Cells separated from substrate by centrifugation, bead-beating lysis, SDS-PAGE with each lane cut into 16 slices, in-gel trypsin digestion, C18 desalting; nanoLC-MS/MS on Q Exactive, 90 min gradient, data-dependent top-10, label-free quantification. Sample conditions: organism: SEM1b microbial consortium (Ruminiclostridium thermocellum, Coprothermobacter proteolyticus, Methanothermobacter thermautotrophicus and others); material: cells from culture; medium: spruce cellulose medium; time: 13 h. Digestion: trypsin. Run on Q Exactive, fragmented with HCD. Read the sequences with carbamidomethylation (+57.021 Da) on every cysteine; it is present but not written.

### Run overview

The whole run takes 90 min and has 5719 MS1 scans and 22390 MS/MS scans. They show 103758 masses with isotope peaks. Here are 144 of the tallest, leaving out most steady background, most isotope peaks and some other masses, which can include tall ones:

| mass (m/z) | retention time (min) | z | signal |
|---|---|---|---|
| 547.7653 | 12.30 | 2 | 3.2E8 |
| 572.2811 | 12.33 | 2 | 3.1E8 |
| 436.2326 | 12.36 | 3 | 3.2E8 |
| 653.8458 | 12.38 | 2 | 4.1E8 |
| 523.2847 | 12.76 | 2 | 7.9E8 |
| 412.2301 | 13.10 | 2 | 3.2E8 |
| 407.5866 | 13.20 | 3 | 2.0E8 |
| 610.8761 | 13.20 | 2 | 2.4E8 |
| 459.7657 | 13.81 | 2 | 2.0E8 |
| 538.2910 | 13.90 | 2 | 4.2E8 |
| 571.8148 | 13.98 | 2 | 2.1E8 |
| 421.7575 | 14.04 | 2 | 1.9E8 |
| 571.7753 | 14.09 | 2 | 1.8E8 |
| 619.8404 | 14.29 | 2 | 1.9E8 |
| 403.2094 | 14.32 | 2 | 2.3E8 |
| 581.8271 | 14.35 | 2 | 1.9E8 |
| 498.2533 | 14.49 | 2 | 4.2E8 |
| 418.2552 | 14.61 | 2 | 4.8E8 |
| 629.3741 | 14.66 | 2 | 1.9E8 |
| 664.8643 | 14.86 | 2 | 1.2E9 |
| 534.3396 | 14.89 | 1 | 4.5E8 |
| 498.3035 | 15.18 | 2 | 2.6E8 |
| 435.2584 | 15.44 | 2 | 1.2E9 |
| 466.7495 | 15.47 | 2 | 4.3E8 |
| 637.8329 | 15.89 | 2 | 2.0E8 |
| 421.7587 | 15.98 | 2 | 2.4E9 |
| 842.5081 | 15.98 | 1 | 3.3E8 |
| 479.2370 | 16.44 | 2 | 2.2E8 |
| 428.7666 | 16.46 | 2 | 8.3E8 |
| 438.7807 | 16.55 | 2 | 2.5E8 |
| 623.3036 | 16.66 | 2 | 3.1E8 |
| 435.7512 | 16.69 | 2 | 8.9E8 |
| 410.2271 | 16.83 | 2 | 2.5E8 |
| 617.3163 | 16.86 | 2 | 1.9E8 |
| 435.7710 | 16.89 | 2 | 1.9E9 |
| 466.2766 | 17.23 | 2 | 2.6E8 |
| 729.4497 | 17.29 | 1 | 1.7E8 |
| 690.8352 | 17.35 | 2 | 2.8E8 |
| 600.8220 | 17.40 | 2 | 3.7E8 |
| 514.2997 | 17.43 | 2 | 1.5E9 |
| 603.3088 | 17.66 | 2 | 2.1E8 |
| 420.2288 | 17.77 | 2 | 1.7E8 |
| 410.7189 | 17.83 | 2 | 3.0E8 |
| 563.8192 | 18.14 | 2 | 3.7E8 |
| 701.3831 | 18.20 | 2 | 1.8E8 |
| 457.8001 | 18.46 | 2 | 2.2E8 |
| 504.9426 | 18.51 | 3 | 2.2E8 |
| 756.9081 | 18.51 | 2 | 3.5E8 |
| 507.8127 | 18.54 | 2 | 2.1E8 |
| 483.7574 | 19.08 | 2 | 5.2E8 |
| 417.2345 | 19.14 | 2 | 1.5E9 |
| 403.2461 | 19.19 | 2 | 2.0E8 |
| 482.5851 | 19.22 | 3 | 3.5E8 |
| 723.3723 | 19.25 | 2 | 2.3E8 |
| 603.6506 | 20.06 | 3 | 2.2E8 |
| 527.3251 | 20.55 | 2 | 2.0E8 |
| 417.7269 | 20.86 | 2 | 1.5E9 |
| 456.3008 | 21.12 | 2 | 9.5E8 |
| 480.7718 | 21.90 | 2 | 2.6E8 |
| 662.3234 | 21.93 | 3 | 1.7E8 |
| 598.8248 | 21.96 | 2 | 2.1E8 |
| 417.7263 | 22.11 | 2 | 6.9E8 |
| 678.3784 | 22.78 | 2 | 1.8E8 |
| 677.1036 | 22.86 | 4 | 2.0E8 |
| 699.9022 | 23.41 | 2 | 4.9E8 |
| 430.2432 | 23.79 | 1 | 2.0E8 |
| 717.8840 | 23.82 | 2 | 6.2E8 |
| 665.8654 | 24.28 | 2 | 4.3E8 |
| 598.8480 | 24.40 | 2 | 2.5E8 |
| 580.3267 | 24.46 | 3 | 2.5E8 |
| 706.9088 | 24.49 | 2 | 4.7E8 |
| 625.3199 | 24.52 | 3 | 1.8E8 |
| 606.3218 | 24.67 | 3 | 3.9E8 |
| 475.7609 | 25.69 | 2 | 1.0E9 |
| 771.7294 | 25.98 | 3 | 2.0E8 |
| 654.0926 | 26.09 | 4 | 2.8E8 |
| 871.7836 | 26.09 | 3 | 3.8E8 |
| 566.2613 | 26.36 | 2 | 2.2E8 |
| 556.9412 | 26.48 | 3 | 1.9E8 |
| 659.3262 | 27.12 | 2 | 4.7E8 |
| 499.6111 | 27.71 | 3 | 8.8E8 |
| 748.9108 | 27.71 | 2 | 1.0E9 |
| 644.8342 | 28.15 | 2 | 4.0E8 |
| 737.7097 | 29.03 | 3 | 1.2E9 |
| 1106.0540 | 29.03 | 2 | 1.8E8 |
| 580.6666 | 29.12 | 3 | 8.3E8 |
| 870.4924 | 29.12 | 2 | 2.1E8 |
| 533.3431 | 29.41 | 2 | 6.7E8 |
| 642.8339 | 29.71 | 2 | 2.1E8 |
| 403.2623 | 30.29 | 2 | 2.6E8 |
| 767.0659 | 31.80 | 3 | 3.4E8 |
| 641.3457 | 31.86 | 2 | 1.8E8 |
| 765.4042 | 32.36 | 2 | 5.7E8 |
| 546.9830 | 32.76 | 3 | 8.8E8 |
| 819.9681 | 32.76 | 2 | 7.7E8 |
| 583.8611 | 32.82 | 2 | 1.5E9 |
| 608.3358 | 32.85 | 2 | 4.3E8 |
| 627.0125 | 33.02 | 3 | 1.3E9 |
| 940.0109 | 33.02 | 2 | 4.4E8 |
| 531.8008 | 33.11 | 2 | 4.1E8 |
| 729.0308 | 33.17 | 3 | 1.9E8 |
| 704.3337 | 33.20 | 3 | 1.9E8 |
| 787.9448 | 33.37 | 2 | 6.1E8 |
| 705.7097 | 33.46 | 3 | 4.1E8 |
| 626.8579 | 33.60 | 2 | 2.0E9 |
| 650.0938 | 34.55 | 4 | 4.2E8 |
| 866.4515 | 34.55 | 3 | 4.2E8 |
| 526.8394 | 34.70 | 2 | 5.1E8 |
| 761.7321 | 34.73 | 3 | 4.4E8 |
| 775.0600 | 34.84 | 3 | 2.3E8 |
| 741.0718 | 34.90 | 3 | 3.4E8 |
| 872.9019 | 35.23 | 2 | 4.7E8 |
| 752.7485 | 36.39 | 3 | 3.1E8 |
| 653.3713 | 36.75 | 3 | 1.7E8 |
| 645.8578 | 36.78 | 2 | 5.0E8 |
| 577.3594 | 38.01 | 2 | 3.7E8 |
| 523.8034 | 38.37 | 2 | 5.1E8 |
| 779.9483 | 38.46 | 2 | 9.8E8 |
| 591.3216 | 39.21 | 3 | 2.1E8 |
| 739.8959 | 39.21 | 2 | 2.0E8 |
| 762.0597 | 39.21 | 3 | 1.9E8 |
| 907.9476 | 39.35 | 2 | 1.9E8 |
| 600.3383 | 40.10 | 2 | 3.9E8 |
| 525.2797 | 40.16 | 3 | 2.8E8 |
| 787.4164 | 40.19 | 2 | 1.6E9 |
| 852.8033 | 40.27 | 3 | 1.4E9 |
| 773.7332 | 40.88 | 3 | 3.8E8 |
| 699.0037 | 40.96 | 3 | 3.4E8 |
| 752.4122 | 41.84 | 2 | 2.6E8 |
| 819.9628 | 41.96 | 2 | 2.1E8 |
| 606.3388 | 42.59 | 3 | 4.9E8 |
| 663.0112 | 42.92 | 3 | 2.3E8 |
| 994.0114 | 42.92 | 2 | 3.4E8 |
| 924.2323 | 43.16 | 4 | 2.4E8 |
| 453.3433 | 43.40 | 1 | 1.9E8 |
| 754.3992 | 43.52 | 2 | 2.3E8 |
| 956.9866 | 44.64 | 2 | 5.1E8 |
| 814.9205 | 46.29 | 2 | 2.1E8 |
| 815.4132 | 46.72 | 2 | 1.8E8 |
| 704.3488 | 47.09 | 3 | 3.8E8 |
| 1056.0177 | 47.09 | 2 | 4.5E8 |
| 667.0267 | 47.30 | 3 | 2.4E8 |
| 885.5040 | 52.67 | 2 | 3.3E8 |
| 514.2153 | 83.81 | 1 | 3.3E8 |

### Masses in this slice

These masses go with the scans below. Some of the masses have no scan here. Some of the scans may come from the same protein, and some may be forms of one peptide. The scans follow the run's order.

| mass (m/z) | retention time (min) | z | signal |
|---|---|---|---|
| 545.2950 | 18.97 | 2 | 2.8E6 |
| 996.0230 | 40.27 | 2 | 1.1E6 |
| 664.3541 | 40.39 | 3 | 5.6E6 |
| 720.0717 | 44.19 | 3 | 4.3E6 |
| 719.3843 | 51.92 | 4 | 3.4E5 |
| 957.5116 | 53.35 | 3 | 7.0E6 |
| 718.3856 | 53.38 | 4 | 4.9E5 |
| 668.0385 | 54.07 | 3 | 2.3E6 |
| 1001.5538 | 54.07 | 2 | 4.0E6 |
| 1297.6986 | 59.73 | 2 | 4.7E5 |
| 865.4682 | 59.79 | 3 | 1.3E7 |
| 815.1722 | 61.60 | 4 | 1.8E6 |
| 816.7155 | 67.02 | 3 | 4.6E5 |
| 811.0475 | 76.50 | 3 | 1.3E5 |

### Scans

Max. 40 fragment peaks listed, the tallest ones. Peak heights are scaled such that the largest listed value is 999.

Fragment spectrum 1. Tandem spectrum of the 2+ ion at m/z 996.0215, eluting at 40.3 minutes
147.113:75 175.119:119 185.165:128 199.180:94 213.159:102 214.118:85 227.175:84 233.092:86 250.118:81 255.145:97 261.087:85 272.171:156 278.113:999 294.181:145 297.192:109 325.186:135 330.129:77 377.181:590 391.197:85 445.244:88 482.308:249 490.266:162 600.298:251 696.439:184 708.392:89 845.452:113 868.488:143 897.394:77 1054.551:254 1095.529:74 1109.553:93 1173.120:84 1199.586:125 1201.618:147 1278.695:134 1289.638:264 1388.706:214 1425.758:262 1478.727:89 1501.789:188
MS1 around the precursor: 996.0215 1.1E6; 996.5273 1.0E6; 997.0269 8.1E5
Interpreted peaks: 147.113 (y1 +K), 294.181 (y2 +F), 708.392 (y6), 845.452 (y7 +H), 1289.638 (y11), 1388.706 (y12 +V), 1501.789 (y13 +L), 278.113 (b2 +YN), 377.181 (b3 +V), 490.266 (b4 +I), 261.087 (b2-17), 250.118 (a2), 185.165 (VI-28 internal), 199.180 (IL-28 internal), 213.159 (VI internal), 214.118 (NV internal), 227.175 (IL internal)
Potential peptides:
#1 YNVILVSDEIHSDLVFK (good)
Source protein: cysteine-S-conjugate beta-lyase (Cthe_2800, A3DJ70, Acetivibrio thermocellus)

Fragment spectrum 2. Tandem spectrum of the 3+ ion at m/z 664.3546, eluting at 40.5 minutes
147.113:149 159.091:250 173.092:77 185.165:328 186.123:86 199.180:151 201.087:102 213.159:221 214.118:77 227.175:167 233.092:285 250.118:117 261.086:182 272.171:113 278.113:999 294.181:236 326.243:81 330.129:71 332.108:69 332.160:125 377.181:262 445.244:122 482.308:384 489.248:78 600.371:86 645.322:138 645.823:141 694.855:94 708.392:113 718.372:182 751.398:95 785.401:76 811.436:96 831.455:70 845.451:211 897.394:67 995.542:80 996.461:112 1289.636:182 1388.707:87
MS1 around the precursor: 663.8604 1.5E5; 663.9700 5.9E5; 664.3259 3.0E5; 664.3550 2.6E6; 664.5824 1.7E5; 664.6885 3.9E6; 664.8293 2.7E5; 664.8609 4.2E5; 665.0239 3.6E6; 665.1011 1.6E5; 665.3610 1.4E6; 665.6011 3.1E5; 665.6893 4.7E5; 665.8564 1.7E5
Same neutral mass as scan 1, in a different charge state and at about the same time. Recurring here: that scan's b2, b3, y1, y2, y6, y7, y11 and y12.
Interpreted peaks: 147.113 (y1 +K), 294.181 (y2 +F), 708.392 (y6), 845.451 (y7 +H), 1289.636 (y11), 645.322 (y11^2), 1388.707 (y12 +V), 694.855 (y12^2), 751.398 (y13^2 +L), 278.113 (b2 +YN), 377.181 (b3 +V), 261.086 (b2-17), 250.118 (a2), 185.165 (VI-28 internal), 186.123 (NV-28 internal), 199.180 (IL-28 internal), 213.159 (VI internal), 214.118 (NV internal), 227.175 (IL internal), 326.243 (VIL internal), 332.108 (SDE internal), 645.823 (y11^2 M+1)
Potential peptides:
#1 YNVILVSDEIHSDLVFK (firm)
Source protein: cysteine-S-conjugate beta-lyase (Cthe_2800, A3DJ70, Acetivibrio thermocellus)

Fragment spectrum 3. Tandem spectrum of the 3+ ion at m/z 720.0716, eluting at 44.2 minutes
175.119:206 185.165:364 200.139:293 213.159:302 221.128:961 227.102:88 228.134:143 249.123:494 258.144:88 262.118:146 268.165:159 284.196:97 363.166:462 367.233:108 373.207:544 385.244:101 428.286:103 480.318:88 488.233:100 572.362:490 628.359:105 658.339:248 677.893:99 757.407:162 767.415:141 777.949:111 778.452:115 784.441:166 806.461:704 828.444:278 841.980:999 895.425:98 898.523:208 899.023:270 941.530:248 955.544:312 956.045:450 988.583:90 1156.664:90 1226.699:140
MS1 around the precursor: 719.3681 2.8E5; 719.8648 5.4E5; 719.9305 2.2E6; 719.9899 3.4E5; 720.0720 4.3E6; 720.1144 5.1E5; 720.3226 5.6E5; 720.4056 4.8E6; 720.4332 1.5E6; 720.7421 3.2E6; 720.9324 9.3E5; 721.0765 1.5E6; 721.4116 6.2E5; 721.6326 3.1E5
Interpreted peaks: 175.119 (y1 +R), 572.362 (y5), 784.441 (y7 +PD), 628.359 (y12^2), 677.893 (y13^2 +V), 777.949 (y15^2 +LS), 806.461 (y16^2 +G), 841.980 (y17^2 +A), 898.523 (y18^2 +I), 955.544 (y19^2 +N), 249.123 (b2 +TF), 363.166 (b3 +N), 767.415 (y7-17), 221.128 (a2), 200.139 (NI-28 internal), 228.134 (NI internal), 258.144 (GLS internal), 262.118 (FN internal), 385.244 (ASII internal), 778.452 (y15^2 M+1), 899.023 (y18^2 M+1), 956.045 (y19^2 M+1)
Potential peptides:
#1 TFNIAGLSVSASIIPDAGLRR (firm)
Source protein: cysteine-S-conjugate beta-lyase (Cthe_2800, A3DJ70, Acetivibrio thermocellus)

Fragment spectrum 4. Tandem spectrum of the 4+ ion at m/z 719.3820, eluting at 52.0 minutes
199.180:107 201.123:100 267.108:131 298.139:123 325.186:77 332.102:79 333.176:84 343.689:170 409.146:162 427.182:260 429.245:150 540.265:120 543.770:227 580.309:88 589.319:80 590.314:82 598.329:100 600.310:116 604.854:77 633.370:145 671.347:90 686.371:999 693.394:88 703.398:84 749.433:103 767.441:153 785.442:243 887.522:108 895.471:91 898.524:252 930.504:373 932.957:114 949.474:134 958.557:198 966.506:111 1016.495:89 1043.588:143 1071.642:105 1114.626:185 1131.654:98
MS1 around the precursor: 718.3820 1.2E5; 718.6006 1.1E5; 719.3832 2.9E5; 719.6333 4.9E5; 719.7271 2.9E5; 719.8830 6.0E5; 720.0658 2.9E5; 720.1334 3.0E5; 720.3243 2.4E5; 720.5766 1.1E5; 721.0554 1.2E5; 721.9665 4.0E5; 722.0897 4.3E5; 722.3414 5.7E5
Interpreted peaks: 589.319 (y5), 686.371 (y6 +P), 343.689 (y6^2), 785.442 (y7 +V), 898.524 (y8 +L), 767.441 (b7), 930.504 (b8 +Y), 1043.588 (b9 +L), 1114.626 (b10 +A), 325.186 (b6-17^2), 749.433 (b7-18), 298.139 (PEA internal), 332.102 (CNG internal), 427.182 (PAEE internal), 540.265 (PAEEL internal)
Potential peptides:
#1 VIRPEATYLAW[Trp->Kynurenin]LDCNGLLVPAEELK (speculative)
Source protein: cysteine-S-conjugate beta-lyase (Cthe_2800, A3DJ70, Acetivibrio thermocellus), if the peptide is right

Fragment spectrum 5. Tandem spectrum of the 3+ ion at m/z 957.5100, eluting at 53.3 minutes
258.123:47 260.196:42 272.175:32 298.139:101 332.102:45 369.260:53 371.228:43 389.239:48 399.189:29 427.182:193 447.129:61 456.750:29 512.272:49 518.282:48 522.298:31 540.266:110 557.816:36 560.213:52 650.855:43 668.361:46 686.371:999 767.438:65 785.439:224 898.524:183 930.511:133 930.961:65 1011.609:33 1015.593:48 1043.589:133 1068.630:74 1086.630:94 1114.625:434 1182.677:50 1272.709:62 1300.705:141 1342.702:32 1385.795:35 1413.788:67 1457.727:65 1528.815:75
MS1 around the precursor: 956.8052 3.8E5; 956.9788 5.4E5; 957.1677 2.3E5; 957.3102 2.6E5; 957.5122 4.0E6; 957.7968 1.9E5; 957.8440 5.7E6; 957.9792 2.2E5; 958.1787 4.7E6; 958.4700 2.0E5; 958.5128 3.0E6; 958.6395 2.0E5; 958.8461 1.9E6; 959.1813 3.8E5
Interpreted peaks: 260.196 (y2 +LK), 389.239 (y3 +E), 518.282 (y4 +E), 686.371 (y6 +PA), 785.439 (y7 +V), 898.524 (y8 +L), 1011.609 (y9 +L), 1068.630 (y10 +G), 1182.677 (y11 +N), 1342.702 (y12 +C), 1457.727 (y13 +D), 369.260 (b3 +VIR), 767.438 (b7), 930.511 (b8 +Y), 1043.589 (b9 +L), 522.298 (b9^2), 1114.625 (b10 +A), 557.816 (b10^2), 1300.705 (b11 +W), 650.855 (b11^2), 1413.788 (b12 +L), 1528.815 (b13 +D), 371.228 (y3-18), 668.361 (y6-18), 456.750 (b8-18^2), 1015.593 (a9), 1086.630 (a10), 1272.709 (a11), 1385.795 (a12), 258.123 (AW internal), 298.139 (PEA internal), 332.102 (CNG internal), 399.189 (PEAT internal), 427.182 (PAEE internal), 447.129 (DCNG internal), 540.266 (PAEEL internal)
Potential peptides:
#1 VIRPEATYLAWLDCNGLLVPAEELK (firm)
Source protein: cysteine-S-conjugate beta-lyase (Cthe_2800, A3DJ70, Acetivibrio thermocellus)

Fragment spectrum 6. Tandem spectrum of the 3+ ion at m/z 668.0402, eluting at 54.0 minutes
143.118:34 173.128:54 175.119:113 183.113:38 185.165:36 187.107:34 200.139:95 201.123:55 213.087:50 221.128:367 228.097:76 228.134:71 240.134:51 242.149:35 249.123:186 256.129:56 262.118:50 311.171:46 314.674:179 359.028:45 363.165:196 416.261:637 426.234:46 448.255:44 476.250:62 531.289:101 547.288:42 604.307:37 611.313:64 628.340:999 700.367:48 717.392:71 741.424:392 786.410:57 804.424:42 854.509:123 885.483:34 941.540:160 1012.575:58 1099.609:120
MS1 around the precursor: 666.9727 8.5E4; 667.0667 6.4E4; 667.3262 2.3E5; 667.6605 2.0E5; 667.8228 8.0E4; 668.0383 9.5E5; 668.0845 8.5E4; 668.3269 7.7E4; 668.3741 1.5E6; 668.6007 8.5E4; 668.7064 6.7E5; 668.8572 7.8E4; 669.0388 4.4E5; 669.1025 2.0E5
Relative to scan 3, this peptide measures about 156.09 Da lighter. Recurring here: scan 3's b2, b3 and y1. Moved by the same mass: that scan's y5 to 416.261 (y4 here), y7 to 628.340 (y6 here).
Interpreted peaks: 175.119 (y1 +R), 416.261 (y4 +AGL), 531.289 (y5 +D), 628.340 (y6 +P), 314.674 (y6^2), 741.424 (y7 +I), 854.509 (y8 +I), 941.540 (y9 +S), 1012.575 (y10 +A), 1099.609 (y11 +S), 249.123 (b2 +TF), 363.165 (b3 +N), 476.250 (b4 +I), 547.288 (b5 +A), 604.307 (b6 +G), 717.392 (b7 +L), 804.424 (b8 +S), 611.313 (y6-17), 700.367 (b7-17), 786.410 (b8-18), 885.483 (b9-18), 221.128 (a2), 448.255 (a4), 173.128 (LS-28 internal), 183.113 (LS-18 internal), 187.107 (SV internal), 200.139 (NI-28 internal), 201.123 (LS internal), 213.087 (PD internal), 228.134 (NI internal), 242.149 (IAG internal), 262.118 (FN internal)
Potential peptides:
#1 TFNIAGLSVSASIIPDAGLR (firm)
Source protein: cysteine-S-conjugate beta-lyase (Cthe_2800, A3DJ70, Acetivibrio thermocellus)

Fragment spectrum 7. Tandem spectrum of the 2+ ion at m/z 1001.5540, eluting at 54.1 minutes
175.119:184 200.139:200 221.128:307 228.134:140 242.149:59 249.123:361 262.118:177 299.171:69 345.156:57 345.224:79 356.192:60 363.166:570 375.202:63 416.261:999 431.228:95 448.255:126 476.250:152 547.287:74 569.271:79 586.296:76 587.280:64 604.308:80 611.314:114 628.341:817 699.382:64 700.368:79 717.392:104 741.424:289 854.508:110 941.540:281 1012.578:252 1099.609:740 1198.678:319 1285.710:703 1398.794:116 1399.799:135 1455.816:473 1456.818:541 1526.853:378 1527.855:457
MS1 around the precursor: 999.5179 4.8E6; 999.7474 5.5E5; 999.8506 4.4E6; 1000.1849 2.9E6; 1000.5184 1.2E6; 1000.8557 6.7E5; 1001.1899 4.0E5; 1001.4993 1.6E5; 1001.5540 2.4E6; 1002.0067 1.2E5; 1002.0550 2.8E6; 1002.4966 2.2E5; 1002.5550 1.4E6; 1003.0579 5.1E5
Same neutral mass as scan 6, in a different charge state and at about the same time. Recurring here: scan 6's y1, y4, y6, y7, y8, y9, y10 and y11.
Interpreted peaks: 175.119 (y1 +R), 345.224 (y3 +GL), 416.261 (y4 +A), 628.341 (y6 +PD), 741.424 (y7 +I), 854.508 (y8 +I), 941.540 (y9 +S), 1012.578 (y10 +A), 1099.609 (y11 +S), 1198.678 (y12 +V), 1285.710 (y13 +S), 1398.794 (y14 +L), 1455.816 (y15 +G), 1526.853 (y16 +A), 249.123 (b2 +TF), 363.166 (b3 +N), 476.250 (b4 +I), 547.287 (b5 +A), 604.308 (b6 +G), 717.392 (b7 +L), 611.314 (y6-17), 345.156 (b3-18), 586.296 (b6-18), 587.280 (b6-17), 699.382 (b7-18), 700.368 (b7-17), 221.128 (a2), 448.255 (a4), 200.139 (NI-28 internal), 228.134 (NI internal), 242.149 (IAG internal), 262.118 (FN internal), 299.171 (NIA internal), 356.192 (NIAG internal), 375.202 (FNI internal), 1399.799 (y14 M+1), 1456.818 (y15 M+1), 1527.855 (y16 M+1)
Potential peptides:
#1 TFNIAGLSVSASIIPDAGLR (firm)
Source protein: cysteine-S-conjugate beta-lyase (Cthe_2800, A3DJ70, Acetivibrio thermocellus)

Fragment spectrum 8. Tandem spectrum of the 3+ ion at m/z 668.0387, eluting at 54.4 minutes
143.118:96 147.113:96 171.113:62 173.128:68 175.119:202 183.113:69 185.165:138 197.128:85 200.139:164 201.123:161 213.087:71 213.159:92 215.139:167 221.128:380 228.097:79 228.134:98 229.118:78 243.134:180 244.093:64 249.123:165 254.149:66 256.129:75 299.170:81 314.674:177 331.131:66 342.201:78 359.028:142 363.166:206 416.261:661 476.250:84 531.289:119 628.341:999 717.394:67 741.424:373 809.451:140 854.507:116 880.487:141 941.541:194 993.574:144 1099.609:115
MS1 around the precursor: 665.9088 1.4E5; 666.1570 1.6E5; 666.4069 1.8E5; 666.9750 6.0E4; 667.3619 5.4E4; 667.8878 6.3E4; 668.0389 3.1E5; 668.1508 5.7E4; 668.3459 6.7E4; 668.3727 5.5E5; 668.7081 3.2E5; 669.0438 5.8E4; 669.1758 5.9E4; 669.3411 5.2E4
Same neutral mass as scan 7, at another charge and at about the same time. The peaks in common include that scan's b7, y1, y4, y6, y7, y8, y9 and y11.
Interpreted peaks: 175.119 (y1 +R), 416.261 (y4 +AGL), 531.289 (y5 +D), 628.341 (y6 +P), 314.674 (y6^2), 741.424 (y7 +I), 854.507 (y8 +I), 941.541 (y9 +S), 1099.609 (y11 +SA), 249.123 (b2 +TF), 363.166 (b3 +N), 476.250 (b4 +I), 717.394 (b7 +AGL), 221.128 (a2), 143.118 (GL-28 internal), 171.113 (GL internal), 173.128 (LS-28 internal), 183.113 (LS-18 internal), 200.139 (NI-28 internal), 201.123 (LS internal), 213.087 (PD internal), 228.134 (NI internal), 244.093 (DAG internal), 299.170 (NIA internal)
Potential peptides:
#1 TFNIAGLSVSASIIPDAGLR (firm)
Source protein: cysteine-S-conjugate beta-lyase (Cthe_2800, A3DJ70, Acetivibrio thermocellus)

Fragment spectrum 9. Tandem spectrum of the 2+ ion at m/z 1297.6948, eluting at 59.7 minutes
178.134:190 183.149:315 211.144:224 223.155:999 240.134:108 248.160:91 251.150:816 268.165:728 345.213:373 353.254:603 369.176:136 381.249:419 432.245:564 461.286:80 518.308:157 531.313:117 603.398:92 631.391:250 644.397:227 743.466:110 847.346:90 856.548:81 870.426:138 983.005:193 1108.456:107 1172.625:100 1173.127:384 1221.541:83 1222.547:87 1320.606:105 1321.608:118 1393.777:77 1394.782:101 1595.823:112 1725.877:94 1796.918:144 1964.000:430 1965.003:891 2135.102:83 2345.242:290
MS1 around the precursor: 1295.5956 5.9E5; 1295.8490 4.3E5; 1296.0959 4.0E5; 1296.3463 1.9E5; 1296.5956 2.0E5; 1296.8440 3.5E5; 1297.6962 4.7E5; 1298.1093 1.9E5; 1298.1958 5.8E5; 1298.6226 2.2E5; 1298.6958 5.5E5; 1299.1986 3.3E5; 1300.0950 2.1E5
Interpreted peaks: none made
Potential peptides: no peptide assigned

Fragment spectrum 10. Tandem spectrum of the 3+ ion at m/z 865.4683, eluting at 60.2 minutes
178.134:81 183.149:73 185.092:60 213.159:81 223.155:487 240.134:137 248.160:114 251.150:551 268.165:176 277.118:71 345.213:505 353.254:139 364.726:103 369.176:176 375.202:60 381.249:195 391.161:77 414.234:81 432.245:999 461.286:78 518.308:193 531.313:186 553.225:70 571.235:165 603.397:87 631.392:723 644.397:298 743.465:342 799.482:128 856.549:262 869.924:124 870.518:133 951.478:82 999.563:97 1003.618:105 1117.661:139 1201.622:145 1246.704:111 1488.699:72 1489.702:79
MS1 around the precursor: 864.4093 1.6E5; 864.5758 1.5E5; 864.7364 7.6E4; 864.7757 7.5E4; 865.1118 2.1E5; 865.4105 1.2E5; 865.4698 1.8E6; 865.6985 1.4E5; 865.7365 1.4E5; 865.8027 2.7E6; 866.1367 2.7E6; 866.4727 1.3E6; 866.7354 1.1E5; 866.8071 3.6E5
Interpreted peaks: none made
Potential peptides: unknown

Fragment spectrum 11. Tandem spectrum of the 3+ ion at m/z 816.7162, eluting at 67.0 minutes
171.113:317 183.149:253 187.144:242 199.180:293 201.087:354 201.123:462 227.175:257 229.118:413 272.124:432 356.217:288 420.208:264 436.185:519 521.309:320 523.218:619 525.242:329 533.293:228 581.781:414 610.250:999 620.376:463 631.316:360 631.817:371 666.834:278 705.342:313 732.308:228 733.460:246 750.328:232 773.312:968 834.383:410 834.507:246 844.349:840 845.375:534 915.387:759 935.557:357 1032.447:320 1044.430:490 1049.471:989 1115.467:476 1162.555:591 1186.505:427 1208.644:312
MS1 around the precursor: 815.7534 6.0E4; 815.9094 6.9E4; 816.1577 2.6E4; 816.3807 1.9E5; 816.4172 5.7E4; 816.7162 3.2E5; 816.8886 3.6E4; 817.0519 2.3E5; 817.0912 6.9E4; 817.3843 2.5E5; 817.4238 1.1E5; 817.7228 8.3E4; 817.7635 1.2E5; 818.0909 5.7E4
Interpreted peaks: 436.185 (y3 +CEK), 523.218 (y4 +S), 610.250 (y5 +S), 773.312 (y6 +Y), 844.349 (y7 +A), 915.387 (y8 +A), 1044.430 (y9 +E), 1115.467 (y10 +A), 1186.505 (y11 +A), 845.375 (b8), 1049.471 (b10 +FG), 1162.555 (b11 +L), 1032.447 (b10-17), 171.113 (GL internal), 201.087 (AE internal), 272.124 (AAE internal)
Potential peptides:
#1 N[Deamidated]GANM[Oxidation]LNIFGLVAAEAAYSSCEK selected as M+1 (fair)
#2 NGANM[Oxidation]LN[Deamidated]IFGLVAAEAAYSSCEK selected as M+1 (speculative)
#3 NGAN[Deamidated]M[Oxidation]LNIFGLVAAEAAYSSCEK selected as M+1 (speculative)
Source protein: cysteine-S-conjugate beta-lyase (Cthe_2800, A3DJ70, Acetivibrio thermocellus)

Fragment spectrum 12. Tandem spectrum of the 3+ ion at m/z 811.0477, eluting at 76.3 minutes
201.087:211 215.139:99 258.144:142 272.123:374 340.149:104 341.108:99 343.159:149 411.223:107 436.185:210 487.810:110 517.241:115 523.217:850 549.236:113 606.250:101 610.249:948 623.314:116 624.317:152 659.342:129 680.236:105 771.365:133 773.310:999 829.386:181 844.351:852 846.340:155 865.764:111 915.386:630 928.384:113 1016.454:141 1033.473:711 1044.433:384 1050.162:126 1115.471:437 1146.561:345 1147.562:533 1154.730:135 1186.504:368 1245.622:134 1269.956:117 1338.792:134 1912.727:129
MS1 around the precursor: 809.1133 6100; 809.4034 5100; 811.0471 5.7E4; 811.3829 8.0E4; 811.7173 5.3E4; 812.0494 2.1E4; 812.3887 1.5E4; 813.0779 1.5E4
Interpreted peaks: 436.185 (y3 +CEK), 523.217 (y4 +S), 610.249 (y5 +S), 773.310 (y6 +Y), 844.351 (y7 +A), 915.386 (y8 +A), 1044.433 (y9 +E), 1115.471 (y10 +A), 1186.504 (y11 +A), 829.386 (b8), 1033.473 (b10 +FG), 1146.561 (b11 +L), 1245.622 (b12 +V), 258.144 (y2-18), 549.236 (y10-18^2), 341.108 (b4-17), 1016.454 (b10-17), 201.087 (AE internal), 272.123 (AAE internal), 343.159 (AAEA internal)
Potential peptides:
#1 N[Deamidated]GANMLNIFGLVAAEAAYSSCEK (good)
#2 NGAN[Deamidated]MLNIFGLVAAEAAYSSCEK (speculative)
Same sequence; the site is what is uncertain.
Source protein: cysteine-S-conjugate beta-lyase (Cthe_2800, A3DJ70, Acetivibrio thermocellus)

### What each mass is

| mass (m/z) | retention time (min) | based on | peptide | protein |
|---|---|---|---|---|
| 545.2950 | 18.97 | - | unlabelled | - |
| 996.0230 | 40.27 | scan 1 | YNVILVSDEIHSDLVFK | cysteine-S-conjugate beta-lyase (A3DJ70) |
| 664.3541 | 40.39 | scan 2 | YNVILVSDEIHSDLVFK | cysteine-S-conjugate beta-lyase (A3DJ70) |
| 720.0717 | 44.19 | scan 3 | TFNIAGLSVSASIIPDAGLRR | cysteine-S-conjugate beta-lyase (A3DJ70) |
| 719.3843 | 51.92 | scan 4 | VIRPEATYLAW[Trp->Kynurenin]LDCNGLLVPAEELK (only a guess) | cysteine-S-conjugate beta-lyase (A3DJ70), if the peptide is right |
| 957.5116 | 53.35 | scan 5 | VIRPEATYLAWLDCNGLLVPAEELK | cysteine-S-conjugate beta-lyase (A3DJ70) |
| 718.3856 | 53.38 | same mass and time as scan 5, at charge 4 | VIRPEATYLAWLDCNGLLVPAEELK | cysteine-S-conjugate beta-lyase (A3DJ70) |
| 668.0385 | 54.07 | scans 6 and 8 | TFNIAGLSVSASIIPDAGLR | cysteine-S-conjugate beta-lyase (A3DJ70) |
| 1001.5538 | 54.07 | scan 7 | TFNIAGLSVSASIIPDAGLR | cysteine-S-conjugate beta-lyase (A3DJ70) |
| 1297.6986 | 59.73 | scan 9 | unlabelled | - |
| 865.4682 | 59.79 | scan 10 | unlabelled | - |
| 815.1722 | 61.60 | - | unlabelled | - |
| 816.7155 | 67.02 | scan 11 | N[Deamidated]GANM[Oxidation]LNIFGLVAAEAAYSSCEK selected as M+1 (uncertain) | cysteine-S-conjugate beta-lyase (A3DJ70) |
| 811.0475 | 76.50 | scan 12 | N[Deamidated]GANMLNIFGLVAAEAAYSSCEK (site uncertain) | cysteine-S-conjugate beta-lyase (A3DJ70) |

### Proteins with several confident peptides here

- Scans 1, 2, 3, 5, 6, 7, 8, 11 and 12: 5 peptides of cysteine-S-conjugate beta-lyase (Cthe_2800, A3DJ70, Acetivibrio thermocellus). These scans cover residues 193-209, 237-257, 266-288 and 317-341 of its 393 residues. Scan 4 may belong here too.